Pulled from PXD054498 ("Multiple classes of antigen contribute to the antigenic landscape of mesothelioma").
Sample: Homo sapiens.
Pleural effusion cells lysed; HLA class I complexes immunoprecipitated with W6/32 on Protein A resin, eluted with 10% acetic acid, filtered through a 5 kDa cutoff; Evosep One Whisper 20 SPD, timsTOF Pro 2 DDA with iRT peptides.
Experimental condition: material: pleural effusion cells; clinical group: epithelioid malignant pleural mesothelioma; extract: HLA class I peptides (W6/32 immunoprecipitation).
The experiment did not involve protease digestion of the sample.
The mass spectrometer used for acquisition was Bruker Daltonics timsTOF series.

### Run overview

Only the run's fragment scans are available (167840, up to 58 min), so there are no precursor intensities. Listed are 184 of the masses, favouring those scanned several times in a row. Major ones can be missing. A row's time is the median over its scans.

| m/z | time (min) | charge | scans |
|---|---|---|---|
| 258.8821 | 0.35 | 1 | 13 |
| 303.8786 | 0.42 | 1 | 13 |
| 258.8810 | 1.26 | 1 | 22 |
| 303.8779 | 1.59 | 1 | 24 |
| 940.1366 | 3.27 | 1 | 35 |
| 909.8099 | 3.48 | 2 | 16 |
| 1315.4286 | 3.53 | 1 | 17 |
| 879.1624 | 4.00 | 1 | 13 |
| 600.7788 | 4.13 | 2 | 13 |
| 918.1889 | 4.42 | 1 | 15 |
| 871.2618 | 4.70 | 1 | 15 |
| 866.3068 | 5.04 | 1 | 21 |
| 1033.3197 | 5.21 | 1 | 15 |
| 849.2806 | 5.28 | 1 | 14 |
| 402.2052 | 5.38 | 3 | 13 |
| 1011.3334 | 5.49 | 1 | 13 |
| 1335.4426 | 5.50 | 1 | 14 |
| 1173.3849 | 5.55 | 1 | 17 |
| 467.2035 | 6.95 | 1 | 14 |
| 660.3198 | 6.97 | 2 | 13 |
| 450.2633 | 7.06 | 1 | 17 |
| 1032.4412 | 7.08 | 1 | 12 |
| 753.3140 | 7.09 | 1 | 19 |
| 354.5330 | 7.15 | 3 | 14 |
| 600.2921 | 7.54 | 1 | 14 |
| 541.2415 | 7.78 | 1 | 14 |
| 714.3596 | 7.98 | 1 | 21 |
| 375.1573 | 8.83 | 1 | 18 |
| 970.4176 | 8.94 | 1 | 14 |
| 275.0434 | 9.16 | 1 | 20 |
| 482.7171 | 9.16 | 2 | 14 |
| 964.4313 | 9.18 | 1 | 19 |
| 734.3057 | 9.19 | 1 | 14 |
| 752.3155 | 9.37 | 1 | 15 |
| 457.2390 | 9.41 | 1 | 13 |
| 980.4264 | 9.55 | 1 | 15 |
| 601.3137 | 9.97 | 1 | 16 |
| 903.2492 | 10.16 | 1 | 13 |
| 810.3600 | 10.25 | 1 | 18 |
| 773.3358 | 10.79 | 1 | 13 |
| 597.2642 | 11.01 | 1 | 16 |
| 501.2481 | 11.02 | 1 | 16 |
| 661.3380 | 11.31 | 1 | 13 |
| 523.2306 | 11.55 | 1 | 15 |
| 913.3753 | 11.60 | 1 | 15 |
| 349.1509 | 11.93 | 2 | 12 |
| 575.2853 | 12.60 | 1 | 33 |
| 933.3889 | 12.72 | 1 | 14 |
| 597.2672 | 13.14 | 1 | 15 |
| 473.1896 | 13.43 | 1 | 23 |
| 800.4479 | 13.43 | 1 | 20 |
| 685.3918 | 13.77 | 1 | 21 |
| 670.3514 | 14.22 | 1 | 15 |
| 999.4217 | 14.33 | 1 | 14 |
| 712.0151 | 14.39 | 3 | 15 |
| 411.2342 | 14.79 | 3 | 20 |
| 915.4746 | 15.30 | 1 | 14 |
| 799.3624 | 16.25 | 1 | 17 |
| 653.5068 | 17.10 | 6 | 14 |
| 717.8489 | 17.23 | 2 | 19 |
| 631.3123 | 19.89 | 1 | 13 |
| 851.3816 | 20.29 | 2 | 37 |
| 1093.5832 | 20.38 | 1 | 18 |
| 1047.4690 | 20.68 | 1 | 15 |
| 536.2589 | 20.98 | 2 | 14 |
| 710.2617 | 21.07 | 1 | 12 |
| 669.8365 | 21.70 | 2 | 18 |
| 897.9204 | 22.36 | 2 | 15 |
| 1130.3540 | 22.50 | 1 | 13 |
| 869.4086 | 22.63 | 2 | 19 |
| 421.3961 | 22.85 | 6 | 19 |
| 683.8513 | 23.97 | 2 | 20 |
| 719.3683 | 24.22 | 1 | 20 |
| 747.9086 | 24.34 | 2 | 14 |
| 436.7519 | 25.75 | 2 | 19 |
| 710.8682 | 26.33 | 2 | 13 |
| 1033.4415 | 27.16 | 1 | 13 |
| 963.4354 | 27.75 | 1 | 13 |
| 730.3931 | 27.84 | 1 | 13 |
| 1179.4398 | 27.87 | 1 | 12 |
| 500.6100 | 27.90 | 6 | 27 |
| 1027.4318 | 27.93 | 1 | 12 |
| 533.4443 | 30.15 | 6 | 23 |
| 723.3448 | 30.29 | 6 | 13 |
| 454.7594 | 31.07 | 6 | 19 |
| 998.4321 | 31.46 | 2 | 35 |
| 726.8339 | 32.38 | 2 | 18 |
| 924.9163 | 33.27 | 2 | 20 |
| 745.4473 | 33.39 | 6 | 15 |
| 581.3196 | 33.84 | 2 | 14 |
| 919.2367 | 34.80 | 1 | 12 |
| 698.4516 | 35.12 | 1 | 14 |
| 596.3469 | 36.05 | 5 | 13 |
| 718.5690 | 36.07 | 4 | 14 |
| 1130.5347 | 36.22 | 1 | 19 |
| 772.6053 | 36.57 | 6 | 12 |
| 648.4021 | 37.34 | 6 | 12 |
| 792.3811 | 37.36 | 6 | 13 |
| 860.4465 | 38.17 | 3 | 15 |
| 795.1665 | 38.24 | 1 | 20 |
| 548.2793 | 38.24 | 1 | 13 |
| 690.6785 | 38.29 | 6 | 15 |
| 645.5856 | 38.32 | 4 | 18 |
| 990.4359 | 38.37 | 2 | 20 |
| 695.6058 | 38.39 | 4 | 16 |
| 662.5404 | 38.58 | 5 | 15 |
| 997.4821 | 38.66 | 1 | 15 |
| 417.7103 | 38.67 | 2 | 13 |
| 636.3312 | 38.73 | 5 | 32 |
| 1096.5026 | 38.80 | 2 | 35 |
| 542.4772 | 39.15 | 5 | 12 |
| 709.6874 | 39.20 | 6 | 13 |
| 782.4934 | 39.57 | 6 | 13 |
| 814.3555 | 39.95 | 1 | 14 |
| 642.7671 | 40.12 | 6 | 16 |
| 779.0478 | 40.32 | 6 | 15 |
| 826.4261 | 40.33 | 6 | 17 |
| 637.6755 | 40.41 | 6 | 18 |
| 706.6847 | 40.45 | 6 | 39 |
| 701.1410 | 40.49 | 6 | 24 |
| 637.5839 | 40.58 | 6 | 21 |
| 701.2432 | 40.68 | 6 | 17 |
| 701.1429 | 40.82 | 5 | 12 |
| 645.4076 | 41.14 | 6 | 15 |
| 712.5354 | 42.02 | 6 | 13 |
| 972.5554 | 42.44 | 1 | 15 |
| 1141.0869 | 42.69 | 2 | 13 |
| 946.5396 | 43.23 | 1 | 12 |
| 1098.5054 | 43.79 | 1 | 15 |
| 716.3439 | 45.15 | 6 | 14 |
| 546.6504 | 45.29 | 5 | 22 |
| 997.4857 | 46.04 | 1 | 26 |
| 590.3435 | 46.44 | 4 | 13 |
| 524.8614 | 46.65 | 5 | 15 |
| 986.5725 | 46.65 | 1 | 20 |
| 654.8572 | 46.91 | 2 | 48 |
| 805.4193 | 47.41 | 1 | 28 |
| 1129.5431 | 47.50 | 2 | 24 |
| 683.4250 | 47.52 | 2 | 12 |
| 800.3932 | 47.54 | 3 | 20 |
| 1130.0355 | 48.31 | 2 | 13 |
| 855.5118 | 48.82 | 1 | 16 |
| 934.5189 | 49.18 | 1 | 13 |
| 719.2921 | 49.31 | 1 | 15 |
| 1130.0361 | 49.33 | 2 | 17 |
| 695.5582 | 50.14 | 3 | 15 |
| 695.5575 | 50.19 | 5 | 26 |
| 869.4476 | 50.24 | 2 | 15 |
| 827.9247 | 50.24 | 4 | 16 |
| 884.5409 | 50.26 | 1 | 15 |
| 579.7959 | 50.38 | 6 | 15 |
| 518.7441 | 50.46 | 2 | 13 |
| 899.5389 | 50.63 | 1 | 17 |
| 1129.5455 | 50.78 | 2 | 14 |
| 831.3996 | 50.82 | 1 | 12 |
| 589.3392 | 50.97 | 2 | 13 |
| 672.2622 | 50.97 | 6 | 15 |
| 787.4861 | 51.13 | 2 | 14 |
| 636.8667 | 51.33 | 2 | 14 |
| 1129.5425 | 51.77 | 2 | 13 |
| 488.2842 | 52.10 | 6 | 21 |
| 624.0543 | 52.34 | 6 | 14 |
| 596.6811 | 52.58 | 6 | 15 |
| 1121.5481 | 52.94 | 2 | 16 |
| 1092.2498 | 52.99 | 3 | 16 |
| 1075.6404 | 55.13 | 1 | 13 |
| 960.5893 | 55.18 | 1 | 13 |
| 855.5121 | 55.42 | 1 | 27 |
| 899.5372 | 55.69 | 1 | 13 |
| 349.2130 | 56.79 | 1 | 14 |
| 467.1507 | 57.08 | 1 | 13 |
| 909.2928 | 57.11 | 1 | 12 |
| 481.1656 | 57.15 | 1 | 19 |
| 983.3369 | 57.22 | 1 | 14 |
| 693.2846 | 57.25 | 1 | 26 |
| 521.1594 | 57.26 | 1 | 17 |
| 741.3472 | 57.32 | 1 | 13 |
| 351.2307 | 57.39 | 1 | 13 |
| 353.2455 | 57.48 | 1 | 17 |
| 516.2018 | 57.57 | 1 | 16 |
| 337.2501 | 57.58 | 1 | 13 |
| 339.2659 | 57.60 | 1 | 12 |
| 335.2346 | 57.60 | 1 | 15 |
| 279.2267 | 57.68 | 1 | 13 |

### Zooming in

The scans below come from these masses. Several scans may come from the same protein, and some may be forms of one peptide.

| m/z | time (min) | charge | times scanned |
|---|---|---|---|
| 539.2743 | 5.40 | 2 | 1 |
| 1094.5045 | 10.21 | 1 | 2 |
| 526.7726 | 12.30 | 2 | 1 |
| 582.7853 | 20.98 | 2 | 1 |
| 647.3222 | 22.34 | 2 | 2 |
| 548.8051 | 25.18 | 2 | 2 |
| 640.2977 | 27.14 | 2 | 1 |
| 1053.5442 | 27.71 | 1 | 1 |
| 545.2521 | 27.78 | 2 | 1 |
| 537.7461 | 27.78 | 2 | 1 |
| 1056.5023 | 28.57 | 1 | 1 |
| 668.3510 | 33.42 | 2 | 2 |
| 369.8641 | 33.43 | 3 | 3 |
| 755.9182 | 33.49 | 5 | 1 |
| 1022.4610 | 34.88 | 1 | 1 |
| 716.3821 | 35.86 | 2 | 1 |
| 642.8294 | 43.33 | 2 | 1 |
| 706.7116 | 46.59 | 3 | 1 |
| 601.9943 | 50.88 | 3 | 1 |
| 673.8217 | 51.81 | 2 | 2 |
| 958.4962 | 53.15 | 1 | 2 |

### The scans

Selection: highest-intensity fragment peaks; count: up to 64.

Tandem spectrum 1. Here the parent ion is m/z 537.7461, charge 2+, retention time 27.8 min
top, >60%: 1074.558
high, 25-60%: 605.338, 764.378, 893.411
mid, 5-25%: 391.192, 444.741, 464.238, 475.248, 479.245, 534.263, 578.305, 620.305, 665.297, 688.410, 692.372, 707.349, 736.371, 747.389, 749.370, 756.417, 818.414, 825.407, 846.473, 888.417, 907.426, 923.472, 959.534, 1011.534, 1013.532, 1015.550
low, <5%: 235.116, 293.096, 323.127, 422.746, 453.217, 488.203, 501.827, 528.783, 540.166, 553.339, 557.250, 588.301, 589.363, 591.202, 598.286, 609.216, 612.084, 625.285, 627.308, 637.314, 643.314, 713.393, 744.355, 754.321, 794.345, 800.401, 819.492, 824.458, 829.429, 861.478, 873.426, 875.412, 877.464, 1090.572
Top candidate: GEPHLMVEY (prob. 90%)
Ions assigned: {"b5": 534.263, "a6": 637.314, "b6": 665.297, "a7": 736.371, "b7": 764.378, "b8-H2O": 875.412, "y7": 888.417, "b8": 893.411}

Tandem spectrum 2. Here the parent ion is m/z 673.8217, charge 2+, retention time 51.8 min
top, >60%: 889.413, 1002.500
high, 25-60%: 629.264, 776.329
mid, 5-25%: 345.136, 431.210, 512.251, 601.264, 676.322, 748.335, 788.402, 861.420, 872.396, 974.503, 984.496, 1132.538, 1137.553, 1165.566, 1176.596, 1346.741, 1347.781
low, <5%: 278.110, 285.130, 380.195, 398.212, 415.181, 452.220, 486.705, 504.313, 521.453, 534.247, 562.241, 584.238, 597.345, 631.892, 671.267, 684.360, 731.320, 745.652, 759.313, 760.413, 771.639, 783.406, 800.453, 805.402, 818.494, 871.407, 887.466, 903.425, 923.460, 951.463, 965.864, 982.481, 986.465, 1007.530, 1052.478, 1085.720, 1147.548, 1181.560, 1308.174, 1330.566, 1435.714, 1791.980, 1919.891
Top candidate: DVYNHFLLYY (prob. 99%)
Ions assigned: {"internal YN": 278.110, "internal HF": 285.130, "internal HFL": 398.212, "internal NHFL": 512.251, "internal YNHF": 562.241, "a5": 601.264, "b5": 629.264, "a6": 748.335, "b6-NH3": 759.313, "b6": 776.329, "a7": 861.420, "b7-H2O": 871.407, "b7-NH3": 872.396, "b7": 889.413, "a8": 974.503, "b8-H2O": 984.496, "b8": 1002.500, "y8": 1132.538, "a9": 1137.553, "b9-H2O": 1147.548, "b9": 1165.566}

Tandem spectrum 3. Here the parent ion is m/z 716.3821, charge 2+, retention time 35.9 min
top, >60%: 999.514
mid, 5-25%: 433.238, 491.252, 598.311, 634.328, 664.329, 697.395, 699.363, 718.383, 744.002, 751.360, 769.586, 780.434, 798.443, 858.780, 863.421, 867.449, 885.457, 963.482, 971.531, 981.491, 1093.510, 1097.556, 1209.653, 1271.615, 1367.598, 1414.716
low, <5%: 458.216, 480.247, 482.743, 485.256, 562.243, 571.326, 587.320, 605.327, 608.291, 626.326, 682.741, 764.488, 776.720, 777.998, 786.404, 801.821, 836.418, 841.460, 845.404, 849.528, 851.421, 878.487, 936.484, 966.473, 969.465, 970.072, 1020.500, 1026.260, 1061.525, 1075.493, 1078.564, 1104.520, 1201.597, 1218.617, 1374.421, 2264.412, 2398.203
Top candidate: VERGGVVTSNPLGF (prob. 90%)
Ions assigned: {"y4": 433.238, "b10-H2O²⁺": 491.252, "b12²⁺": 605.327, "b7": 697.395, "b8-H2O": 780.434, "b8": 798.443, "b9-H2O": 867.449, "b9": 885.457, "a10": 971.531, "b10-H2O": 981.491, "b10": 999.514, "b11-H2O": 1078.564, "b12": 1209.653}

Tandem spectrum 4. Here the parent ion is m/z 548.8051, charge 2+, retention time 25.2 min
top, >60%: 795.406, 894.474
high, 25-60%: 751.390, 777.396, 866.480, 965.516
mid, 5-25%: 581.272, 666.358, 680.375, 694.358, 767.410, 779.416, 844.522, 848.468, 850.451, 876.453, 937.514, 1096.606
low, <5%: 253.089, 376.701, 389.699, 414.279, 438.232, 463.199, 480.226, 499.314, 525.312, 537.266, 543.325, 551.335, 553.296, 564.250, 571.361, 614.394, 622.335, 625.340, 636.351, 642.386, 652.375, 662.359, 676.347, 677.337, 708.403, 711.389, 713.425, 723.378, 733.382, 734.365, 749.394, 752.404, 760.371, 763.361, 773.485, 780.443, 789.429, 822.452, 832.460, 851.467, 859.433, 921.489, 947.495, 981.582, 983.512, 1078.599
Top candidate: DHARTITVAL (prob. 99%)
Ions assigned: {"b2": 253.089, "b7-NH3²⁺": 389.699, "b4-NH3": 463.199, "b4": 480.226, "b5-NH3": 564.250, "b5": 581.272, "a6": 666.358, "b6-H2O": 676.347, "b6-NH3": 677.337, "b6": 694.358, "a7": 767.410, "y7": 773.485, "b7-H2O": 777.396, "b7": 795.406, "y8": 844.522, "a8": 866.480, "b8-H2O": 876.453, "b8": 894.474, "a9": 937.514, "b9-H2O": 947.495, "b9": 965.516, "y9": 981.582, "p": 1096.606}

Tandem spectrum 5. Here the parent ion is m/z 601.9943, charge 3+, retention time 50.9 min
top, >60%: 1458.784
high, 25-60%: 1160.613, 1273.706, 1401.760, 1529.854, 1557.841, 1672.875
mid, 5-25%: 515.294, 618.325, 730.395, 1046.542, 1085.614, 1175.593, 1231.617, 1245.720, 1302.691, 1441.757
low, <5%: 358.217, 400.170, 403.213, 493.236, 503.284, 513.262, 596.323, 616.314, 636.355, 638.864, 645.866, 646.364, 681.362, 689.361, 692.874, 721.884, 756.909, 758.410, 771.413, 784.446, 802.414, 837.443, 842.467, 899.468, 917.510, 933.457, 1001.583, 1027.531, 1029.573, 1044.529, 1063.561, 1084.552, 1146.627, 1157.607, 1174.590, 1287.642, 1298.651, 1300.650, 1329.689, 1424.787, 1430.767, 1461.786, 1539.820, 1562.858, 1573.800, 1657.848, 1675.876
Top candidate: VKFGADARALMLQGVDL (prob. 99%)
Ions assigned: {"b3-NH3": 358.217, "y4": 403.213, "b5": 503.284, "y5-H2O": 513.262, "b10²⁺": 515.294, "p-NH3³⁺": 596.323, "b6": 618.325, "b7": 689.361, "b13-NH3²⁺": 692.874, "b9-NH3": 899.468, "a10": 1001.583, "b10": 1029.573, "b11": 1160.613, "a12": 1245.720, "b12": 1273.706, "b13": 1401.760, "b14-NH3": 1441.757, "b14": 1458.784, "a15": 1529.854, "b15-H2O": 1539.820, "b15": 1557.841, "b16": 1672.875}

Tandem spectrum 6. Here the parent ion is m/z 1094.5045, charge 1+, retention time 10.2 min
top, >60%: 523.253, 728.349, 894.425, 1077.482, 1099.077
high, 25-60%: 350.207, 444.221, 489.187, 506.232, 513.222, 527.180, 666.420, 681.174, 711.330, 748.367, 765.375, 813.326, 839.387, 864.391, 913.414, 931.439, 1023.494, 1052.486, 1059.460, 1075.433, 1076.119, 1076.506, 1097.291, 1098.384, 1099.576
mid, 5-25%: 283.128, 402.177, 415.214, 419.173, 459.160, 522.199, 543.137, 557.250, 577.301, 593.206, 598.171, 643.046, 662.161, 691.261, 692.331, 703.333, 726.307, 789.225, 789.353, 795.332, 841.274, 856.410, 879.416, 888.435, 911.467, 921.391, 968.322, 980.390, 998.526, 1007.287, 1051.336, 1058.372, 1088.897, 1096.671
Top candidate: AEELERQGY (prob. 99%)
Ions assigned: {"y4-NH3": 506.232, "y4": 523.253, "b6-NH3": 711.330, "b6": 728.349, "y6-NH3": 748.367, "y6": 765.375, "b7-NH3": 839.387, "b7": 856.410, "y7": 894.425, "b8": 913.414, "y8": 1023.494, "p-H2O": 1076.506, "p-NH3": 1077.482}

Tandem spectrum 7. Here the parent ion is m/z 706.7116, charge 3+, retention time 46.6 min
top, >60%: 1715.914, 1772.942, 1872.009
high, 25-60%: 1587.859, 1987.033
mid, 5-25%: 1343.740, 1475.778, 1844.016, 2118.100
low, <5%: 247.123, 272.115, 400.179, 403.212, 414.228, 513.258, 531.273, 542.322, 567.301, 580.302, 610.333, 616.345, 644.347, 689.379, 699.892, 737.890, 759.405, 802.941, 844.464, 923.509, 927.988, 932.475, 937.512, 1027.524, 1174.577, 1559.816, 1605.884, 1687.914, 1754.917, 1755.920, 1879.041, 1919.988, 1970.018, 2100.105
Against scan 5, the neutral mass is about 314.15 Da heavier. The peaks in common include scan 5's y4. Shifted by that mass: that scan's b6 to 932.475 (b9 here), b10 to 1343.740 (b13 here), b12 to 1587.859 (b15 here), b13 to 1715.914 (b16 here), b14 to 1772.942 (b17 here).
Top candidate: AKDVKFGADARALMLQGVDL (prob. 99%)
Ions assigned: {"y2": 247.123, "internal QGVD": 400.179, "y4": 403.212, "b4": 414.228, "y5-H2O": 513.258, "y5": 531.273, "b5": 542.322, "b11²⁺": 580.302, "y6": 644.347, "b6": 689.379, "b14²⁺": 737.890, "y16-NH3²⁺": 844.464, "b18-NH3²⁺": 927.988, "b9": 932.475, "b13": 1343.740, "y15-NH3": 1559.816, "b15": 1587.859, "y16-NH3": 1687.914, "b16": 1715.914, "b17-H2O": 1754.917, "b17-NH3": 1755.920, "b17": 1772.942, "a18": 1844.016, "b18": 1872.009, "b19-NH3": 1970.018, "b19": 1987.033, "p": 2118.100}

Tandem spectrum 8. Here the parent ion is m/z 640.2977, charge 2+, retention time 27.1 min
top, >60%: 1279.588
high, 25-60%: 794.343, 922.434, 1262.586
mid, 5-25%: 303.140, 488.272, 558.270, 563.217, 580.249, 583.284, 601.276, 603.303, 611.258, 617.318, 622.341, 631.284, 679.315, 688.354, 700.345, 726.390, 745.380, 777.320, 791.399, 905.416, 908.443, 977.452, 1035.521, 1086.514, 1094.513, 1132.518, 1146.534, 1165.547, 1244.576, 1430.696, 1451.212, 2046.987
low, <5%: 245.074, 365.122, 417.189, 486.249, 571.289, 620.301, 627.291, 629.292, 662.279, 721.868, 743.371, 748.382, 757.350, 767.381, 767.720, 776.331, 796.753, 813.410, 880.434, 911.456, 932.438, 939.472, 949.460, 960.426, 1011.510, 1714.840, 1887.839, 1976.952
Top candidate: DELKDVYNHF (prob. 99%)
Ions assigned: {"b2": 245.074, "y2": 303.140, "y3": 417.189, "b4": 486.249, "y4-NH3": 563.217, "y4": 580.249, "b5": 601.276, "p-H2O²⁺": 631.284, "y5-NH3": 662.279, "y5": 679.315, "b6": 700.345, "y6-H2O": 776.331, "y6-NH3": 777.320, "y6": 794.343, "y7-NH3": 905.416, "y7": 922.434, "a8": 949.460, "b8-NH3": 960.426, "b8": 977.452, "y8": 1035.521, "y9-H2O": 1146.534, "p": 1279.588}

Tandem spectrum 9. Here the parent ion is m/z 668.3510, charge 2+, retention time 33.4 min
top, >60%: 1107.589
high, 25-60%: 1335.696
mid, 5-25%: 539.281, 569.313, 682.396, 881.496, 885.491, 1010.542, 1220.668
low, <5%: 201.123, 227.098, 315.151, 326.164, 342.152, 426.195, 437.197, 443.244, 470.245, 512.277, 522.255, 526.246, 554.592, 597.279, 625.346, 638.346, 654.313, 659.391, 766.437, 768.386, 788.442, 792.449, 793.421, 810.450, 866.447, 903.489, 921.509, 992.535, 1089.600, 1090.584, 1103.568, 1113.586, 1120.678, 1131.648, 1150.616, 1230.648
Top candidate: DLPEAQIVKHW (prob. 99%)
Ions assigned: {"a2": 201.123, "internal PE": 227.098, "b3": 326.164, "y2": 342.152, "internal PEAQ": 426.195, "b4-H2O": 437.197, "y3": 470.245, "b5": 526.246, "internal PEAQI": 539.281, "y4": 569.313, "internal PEAQIV": 638.346, "b6": 654.313, "y5": 682.396, "y6-NH3": 793.421, "y6": 810.450, "b8": 866.447, "y7": 881.496, "y8-H2O": 992.535, "y8": 1010.542, "y9-H2O": 1089.600, "y9-NH3": 1090.584, "y9": 1107.589, "b10-H2O": 1113.586, "y10": 1220.668, "p": 1335.696}

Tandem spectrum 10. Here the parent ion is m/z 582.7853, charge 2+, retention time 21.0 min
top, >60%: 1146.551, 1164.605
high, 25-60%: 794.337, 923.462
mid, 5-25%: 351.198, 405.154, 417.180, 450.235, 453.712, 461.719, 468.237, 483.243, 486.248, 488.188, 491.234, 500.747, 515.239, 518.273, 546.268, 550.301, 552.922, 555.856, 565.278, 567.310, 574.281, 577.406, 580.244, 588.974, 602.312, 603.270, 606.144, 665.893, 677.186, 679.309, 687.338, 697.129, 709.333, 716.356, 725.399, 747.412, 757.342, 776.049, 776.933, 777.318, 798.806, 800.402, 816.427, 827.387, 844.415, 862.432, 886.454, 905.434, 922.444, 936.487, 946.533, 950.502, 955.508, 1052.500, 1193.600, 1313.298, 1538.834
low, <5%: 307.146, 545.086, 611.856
Compared with scan 8, the neutral mass is about 115.02 Da lighter. Recurring here: that scan's y3, y4, y5, y6 and y7. Shifted by that mass: that scan's b5 to 486.248 (b4 here), b8 to 862.432 (b7 here).
Top candidate: ELKDVYNHF (prob. 99%)
Ions assigned: {"y3": 417.180, "y7²⁺": 461.719, "b4-H2O": 468.237, "b4": 486.248, "b8-H2O²⁺": 491.234, "y8²⁺": 518.273, "b5-H2O": 567.310, "p-NH3²⁺": 574.281, "y4": 580.244, "y5": 679.309, "y6-NH3": 777.318, "y6": 794.337, "b7-H2O": 844.415, "b7": 862.432, "y7": 922.444}

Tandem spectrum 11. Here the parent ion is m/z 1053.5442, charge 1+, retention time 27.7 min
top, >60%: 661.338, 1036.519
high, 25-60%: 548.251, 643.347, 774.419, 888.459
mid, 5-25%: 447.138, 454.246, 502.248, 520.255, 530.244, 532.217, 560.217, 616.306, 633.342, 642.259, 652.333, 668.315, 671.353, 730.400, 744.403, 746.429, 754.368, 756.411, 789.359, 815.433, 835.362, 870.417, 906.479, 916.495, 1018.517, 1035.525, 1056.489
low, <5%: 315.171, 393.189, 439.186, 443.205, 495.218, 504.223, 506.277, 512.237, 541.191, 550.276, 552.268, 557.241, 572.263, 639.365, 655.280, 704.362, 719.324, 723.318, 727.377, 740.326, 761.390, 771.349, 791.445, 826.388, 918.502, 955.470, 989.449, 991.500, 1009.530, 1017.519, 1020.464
Top candidate: HTATHILNF (prob. 99%)
Ions assigned: {"b4-H2O": 393.189, "a5": 520.255, "b5-H2O": 530.244, "b5": 548.251, "a6": 633.342, "y5": 643.347, "b6": 661.338, "y6-NH3": 727.377, "y6": 744.403, "a7": 746.429, "b7-H2O": 756.411, "b7": 774.419, "y7": 815.433, "b8": 888.459, "y8": 916.495, "p-H2O": 1035.525, "p-NH3": 1036.519}

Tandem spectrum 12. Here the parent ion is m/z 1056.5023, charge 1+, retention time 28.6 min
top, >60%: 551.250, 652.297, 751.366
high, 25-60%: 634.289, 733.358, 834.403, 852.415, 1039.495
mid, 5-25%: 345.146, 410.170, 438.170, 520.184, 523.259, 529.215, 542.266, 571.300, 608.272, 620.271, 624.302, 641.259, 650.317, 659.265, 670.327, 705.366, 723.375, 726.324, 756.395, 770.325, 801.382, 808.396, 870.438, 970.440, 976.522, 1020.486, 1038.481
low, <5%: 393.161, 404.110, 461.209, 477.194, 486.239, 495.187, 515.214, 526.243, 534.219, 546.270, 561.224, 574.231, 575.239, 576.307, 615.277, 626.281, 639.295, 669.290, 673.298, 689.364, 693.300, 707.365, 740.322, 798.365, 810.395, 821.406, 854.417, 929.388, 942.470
Top candidate: GENHLTVTW (prob. 99%)
Ions assigned: {"a4": 410.170, "b4": 438.170, "a5": 523.259, "b5-NH3": 534.219, "b5": 551.250, "a6": 624.302, "b6-H2O": 634.289, "b6": 652.297, "a7": 723.375, "b7-H2O": 733.358, "b7": 751.366, "y6": 756.395, "b8-H2O": 834.403, "b8": 852.415, "y7": 870.438, "p-H2O": 1038.481}

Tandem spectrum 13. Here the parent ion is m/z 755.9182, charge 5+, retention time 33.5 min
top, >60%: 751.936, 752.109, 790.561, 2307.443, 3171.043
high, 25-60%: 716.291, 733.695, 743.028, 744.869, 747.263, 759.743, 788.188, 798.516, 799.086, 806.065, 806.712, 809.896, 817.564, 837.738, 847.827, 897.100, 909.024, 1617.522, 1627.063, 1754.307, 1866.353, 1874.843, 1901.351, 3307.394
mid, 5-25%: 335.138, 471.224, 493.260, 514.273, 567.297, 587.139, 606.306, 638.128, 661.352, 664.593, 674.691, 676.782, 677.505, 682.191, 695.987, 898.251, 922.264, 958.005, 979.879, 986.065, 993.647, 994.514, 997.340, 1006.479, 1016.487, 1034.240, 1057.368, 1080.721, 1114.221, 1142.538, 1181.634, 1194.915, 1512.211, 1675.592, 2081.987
Top candidate: no reliable match

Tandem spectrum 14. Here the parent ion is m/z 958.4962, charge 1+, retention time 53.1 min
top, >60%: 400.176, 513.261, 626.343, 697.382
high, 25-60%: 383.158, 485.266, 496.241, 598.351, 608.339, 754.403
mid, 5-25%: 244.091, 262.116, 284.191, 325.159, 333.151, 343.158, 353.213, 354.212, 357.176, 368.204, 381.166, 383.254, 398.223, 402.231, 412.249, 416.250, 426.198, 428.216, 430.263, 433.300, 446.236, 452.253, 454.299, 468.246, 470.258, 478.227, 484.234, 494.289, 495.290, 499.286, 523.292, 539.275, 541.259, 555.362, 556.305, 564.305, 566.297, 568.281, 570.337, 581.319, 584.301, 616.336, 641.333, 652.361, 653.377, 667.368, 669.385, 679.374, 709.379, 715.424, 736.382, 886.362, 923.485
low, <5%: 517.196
Top candidate: DQVGILAGW (prob. 99%)
Ions assigned: {"b2": 244.091, "y2": 262.116, "internal GIL": 284.191, "y3": 333.151, "b3": 343.158, "b4-NH3": 383.158, "b4": 400.176, "y4": 446.236, "a5": 485.266, "b5-NH3": 496.241, "b5": 513.261, "a6": 598.351, "b6-H2O": 608.339, "y6": 616.336, "b6": 626.343, "a7": 669.385, "b7-H2O": 679.374, "b7": 697.382, "b8-H2O": 736.382, "b8": 754.403}

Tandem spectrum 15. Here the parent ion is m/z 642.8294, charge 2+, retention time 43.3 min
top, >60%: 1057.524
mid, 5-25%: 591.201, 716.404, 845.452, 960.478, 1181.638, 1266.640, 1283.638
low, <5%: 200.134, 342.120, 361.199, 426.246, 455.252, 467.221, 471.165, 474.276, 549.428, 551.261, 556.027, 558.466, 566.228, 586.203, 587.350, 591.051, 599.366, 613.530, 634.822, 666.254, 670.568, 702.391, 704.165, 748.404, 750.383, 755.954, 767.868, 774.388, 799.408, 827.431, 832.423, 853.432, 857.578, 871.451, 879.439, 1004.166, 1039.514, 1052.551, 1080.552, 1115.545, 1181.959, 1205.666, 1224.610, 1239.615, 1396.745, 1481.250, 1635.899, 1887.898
Top candidate: QVPDEELLRW (prob. 99%)
Ions assigned: {"a2": 200.134, "y2": 361.199, "internal PDEE": 471.165, "y3": 474.276, "b5-H2O": 551.261, "y4": 587.350, "y5": 716.404, "y6-H2O": 827.431, "y6": 845.452, "y7": 960.478, "y8-H2O": 1039.514, "y8": 1057.524, "b9": 1080.552}

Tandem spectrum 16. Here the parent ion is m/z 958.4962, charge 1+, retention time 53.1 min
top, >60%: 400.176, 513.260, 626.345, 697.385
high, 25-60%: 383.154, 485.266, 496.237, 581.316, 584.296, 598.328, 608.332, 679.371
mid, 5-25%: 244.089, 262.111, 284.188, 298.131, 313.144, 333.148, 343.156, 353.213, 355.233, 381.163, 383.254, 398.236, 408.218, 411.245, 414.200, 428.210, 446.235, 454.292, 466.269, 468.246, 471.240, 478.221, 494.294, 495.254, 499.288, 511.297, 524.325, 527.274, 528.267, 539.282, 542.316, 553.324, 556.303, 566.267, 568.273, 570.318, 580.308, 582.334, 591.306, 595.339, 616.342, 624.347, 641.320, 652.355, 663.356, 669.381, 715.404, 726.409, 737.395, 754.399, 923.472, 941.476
Same precursor as scan 14 and at about the same time. Shared peaks include that scan's b5, b6, b7, b8, y2, y3, y4 and y6.
Top candidate: DQVGILAGW (prob. 99%)
Ions assigned: {"b2": 244.089, "y2": 262.111, "internal GIL": 284.188, "y3": 333.148, "b3": 343.156, "internal GILA": 355.233, "b4-NH3": 383.154, "internal VGIL": 383.254, "internal QVGI": 398.236, "b4": 400.176, "y4": 446.235, "a5": 485.266, "b5-H2O": 495.254, "b5-NH3": 496.237, "b5": 513.260, "b6-H2O": 608.332, "y6": 616.342, "b6": 626.345, "a7": 669.381, "b7-H2O": 679.371, "b7": 697.385, "y7": 715.404, "a8": 726.409, "b8": 754.399, "p-NH3": 941.476}

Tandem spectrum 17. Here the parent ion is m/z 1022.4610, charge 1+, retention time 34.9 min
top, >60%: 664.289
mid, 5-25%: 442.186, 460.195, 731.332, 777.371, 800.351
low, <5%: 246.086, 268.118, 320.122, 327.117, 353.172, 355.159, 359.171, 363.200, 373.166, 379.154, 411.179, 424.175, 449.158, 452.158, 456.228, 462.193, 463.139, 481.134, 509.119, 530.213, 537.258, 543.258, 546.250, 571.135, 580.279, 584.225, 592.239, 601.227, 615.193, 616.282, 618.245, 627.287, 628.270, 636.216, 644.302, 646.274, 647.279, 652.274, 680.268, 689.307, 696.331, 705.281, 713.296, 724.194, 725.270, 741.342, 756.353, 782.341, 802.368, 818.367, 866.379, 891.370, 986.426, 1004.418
Top candidate: MNIPSTSSW (prob. 99%)
Ions assigned: {"b2": 246.086, "b3": 359.171, "internal PSTS": 373.166, "y3": 379.154, "b4": 456.228, "internal PSTSS": 460.195, "y4-H2O": 462.193, "b5": 543.258, "b6": 644.302, "y6-H2O": 646.274, "y6": 664.289, "b7": 731.332, "y7": 777.371, "b8-H2O": 800.351, "b8": 818.367}

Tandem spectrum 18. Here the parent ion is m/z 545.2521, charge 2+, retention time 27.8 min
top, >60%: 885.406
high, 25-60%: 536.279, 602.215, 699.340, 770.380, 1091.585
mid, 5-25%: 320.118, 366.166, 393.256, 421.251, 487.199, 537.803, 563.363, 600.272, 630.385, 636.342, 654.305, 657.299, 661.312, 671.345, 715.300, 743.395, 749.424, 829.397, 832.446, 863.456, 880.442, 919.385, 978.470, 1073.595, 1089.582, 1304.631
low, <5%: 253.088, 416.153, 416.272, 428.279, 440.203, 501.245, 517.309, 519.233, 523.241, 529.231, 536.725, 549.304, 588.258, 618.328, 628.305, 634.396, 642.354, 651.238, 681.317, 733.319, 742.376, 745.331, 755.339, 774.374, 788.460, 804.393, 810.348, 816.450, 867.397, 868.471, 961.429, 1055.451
Top candidate: AVIHDYADW (prob. 99%)
Ions assigned: {"y2": 320.118, "a4": 393.256, "internal HDY": 416.153, "b4": 421.251, "internal IHDY": 529.231, "b5": 536.279, "y5-H2O": 651.238, "a6": 671.345, "b6": 699.340, "a7": 742.376, "b7": 770.380, "b8-H2O": 867.397, "b8": 885.406, "y7": 919.385}

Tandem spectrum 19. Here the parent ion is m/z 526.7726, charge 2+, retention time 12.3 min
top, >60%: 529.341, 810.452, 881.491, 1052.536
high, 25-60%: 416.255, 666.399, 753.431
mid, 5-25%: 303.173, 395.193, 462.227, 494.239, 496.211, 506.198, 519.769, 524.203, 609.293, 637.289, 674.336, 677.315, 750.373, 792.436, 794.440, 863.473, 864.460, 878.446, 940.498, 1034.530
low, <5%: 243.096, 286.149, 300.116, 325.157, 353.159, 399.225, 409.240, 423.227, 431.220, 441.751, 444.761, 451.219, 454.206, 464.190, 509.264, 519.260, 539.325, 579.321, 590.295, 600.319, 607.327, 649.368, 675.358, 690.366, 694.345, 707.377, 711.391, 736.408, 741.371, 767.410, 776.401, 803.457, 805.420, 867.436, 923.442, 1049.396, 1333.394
Top candidate: GGGAGSHLLAAAA (prob. 99%)
Ions assigned: {"y4": 303.173, "internal AGSH": 353.159, "y5": 416.255, "y6": 529.341, "y7": 666.399, "y8": 753.431, "y9-H2O": 792.436, "y9": 810.452, "y10-H2O": 863.473, "y10": 881.491}

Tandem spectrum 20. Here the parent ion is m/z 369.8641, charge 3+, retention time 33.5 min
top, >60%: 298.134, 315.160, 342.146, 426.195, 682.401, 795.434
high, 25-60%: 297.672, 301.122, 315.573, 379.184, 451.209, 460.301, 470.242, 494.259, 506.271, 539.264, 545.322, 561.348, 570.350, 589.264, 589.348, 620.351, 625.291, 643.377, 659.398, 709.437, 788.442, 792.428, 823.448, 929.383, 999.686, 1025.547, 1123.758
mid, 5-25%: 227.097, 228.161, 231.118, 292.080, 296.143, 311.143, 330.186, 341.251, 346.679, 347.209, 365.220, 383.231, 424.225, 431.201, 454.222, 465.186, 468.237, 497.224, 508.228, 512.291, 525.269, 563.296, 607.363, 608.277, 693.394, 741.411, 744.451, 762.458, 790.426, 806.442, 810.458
Against scan 9, this peptide measures about 228.12 Da lighter. Recurring here: scan 9's y2, y3, y5 and y6. Shifted by that mass: scan 9's b5 to 298.134 (b3 here), b6 to 426.195 (b4 here).
Top candidate: PEAQIVKHW (prob. 99%)
Ions assigned: {"b2": 227.097, "b3": 298.134, "internal IVK": 341.251, "y2": 342.146, "internal VKH": 365.220, "b4": 426.195, "y3": 470.242, "b5": 539.264, "b6-H2O": 620.351, "y5": 682.401, "y6": 810.458}

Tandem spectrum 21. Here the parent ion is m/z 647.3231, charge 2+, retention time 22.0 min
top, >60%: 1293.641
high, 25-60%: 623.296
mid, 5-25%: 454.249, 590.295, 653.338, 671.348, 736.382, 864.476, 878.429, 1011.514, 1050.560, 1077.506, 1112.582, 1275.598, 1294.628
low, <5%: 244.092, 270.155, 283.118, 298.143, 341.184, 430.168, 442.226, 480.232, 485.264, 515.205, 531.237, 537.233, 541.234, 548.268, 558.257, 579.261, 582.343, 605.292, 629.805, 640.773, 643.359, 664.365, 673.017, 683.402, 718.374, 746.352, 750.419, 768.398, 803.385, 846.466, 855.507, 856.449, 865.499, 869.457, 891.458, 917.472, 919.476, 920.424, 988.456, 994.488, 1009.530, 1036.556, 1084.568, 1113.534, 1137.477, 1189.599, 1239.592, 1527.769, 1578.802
Top candidate: NEWKLPKDTY (prob. 99%)
Ions assigned: {"b2": 244.092, "y2": 283.118, "internal PKD": 341.184, "b3": 430.168, "internal PKDT": 442.226, "b4-NH3": 541.234, "b9-NH3²⁺": 548.268, "b4": 558.257, "y9²⁺": 590.295, "y5-H2O": 605.292, "y5": 623.296, "a5": 643.359, "b5-H2O": 653.338, "b5": 671.348, "y6-H2O": 718.374, "y6": 736.382, "b6": 768.398, "y7-H2O": 846.466, "y7": 864.476, "b8-NH3": 994.488, "b8": 1011.514, "y8": 1050.560, "a9": 1084.568, "b9": 1112.582, "p": 1293.641, "p M+1": 1294.628}

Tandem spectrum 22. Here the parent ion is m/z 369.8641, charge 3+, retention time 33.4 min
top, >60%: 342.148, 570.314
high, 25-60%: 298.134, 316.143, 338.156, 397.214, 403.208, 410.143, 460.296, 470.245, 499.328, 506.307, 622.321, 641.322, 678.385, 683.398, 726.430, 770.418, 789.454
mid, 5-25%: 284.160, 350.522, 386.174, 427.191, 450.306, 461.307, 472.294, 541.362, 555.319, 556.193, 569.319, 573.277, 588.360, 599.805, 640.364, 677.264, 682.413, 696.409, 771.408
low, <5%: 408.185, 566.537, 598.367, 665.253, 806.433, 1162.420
The same precursor as scan 20 and at about the same time. Shared peaks include that scan's b3, y2, y3 and y5.
Top candidate: PEAQIVKHW (prob. 99%)
Ions assigned: {"b3": 298.134, "y2": 342.148, "y6-NH3²⁺": 397.214, "b4-H2O": 408.185, "y3": 470.245, "y4": 569.319, "y5": 682.413}

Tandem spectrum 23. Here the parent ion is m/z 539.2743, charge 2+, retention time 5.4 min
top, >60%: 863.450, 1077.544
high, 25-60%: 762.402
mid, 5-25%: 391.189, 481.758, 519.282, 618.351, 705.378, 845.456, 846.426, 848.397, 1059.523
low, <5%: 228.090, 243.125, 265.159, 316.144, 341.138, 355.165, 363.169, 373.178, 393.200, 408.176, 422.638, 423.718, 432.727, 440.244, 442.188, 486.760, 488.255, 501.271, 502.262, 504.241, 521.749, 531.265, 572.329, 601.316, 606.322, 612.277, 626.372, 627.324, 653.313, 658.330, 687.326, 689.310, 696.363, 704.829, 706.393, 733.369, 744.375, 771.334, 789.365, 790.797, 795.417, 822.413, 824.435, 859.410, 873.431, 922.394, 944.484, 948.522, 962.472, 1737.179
Top candidate: DVTGSVKSER (prob. 99%)
Ions assigned: {"b3": 316.144, "y3-H2O": 373.178, "y3": 391.189, "y8-NH3²⁺": 423.718, "b5-H2O": 442.188, "y9²⁺": 481.758, "y4-H2O": 501.271, "y4-NH3": 502.262, "y4": 519.282, "y5-NH3": 601.316, "y5": 618.351, "y6": 705.378, "y6 M+1": 706.393, "y7": 762.402, "y8-NH3": 846.426, "y8": 863.450, "p": 1077.544}

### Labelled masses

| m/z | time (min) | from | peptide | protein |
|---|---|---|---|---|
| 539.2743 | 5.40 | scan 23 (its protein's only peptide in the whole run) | DVTGSVKSER | VAMP4 (rests on one peptide) |
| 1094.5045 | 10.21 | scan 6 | AEELERQGY | SUPT6H |
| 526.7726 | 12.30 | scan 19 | GGGAGSHLLAAAA | EMX1 |
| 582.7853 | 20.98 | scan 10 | ELKDVYNHF | SUPT6H |
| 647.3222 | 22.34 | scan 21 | NEWKLPKDTY | SUPT6H |
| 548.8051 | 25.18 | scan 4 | DHARTITVAL | AARS1 |
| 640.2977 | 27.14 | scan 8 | DELKDVYNHF | SUPT6H |
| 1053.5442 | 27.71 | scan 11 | HTATHILNF | AARS1 |
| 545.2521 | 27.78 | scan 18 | AVIHDYADW | NUP98 |
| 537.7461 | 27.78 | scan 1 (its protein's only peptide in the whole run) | GEPHLMVEY | POMP (rests on one peptide) |
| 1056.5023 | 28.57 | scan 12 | GENHLTVTW | SUPT6H |
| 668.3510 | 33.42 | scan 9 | DLPEAQIVKHW | NUP98 |
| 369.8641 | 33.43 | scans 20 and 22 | PEAQIVKHW | NUP98 |
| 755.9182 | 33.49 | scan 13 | unassigned | - |
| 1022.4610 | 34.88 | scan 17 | MNIPSTSSW | NUP98 |
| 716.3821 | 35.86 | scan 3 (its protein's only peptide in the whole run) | VERGGVVTSNPLGF | ACADVL (rests on one peptide) |
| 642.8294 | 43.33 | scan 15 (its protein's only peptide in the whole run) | QVPDEELLRW | CCDC85C (rests on one peptide) |
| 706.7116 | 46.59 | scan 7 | AKDVKFGADARALMLQGVDL | HSPD1 |
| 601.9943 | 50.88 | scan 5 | VKFGADARALMLQGVDL | HSPD1 |
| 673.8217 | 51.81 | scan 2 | DVYNHFLLYY | SUPT6H |
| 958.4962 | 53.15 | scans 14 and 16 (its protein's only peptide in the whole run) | DQVGILAGW | SAMD4B (rests on one peptide) |

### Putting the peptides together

- Scans 2, 6, 8, 10, 12 and 21: 6 peptides of Transcription elongation factor SPT6 (SUPT6H, Q7KZ85). These scans cover residues 458-471, 1108-1116, 1291-1300 and 1363-1371 of its 1726 residues.
- Scans 4 and 11: 2 peptides of Alanine--tRNA ligase, cytoplasmic (AARS1, P49588). These scans cover residues 300-309 and 605-613 of its 968 residues.
- Scans 5 and 7: 2 peptides of 60 kDa heat shock protein, mitochondrial (HSPD1, P10809). These scans cover residues 27-46 of its 573 residues.
- Scans 9, 17, 18, 20 and 22: 4 peptides of Nuclear pore complex protein Nup98-Nup96 (NUP98, P52948). These scans cover residues 1077-1085, 1244-1252 and 1259-1269 of its 1817 residues.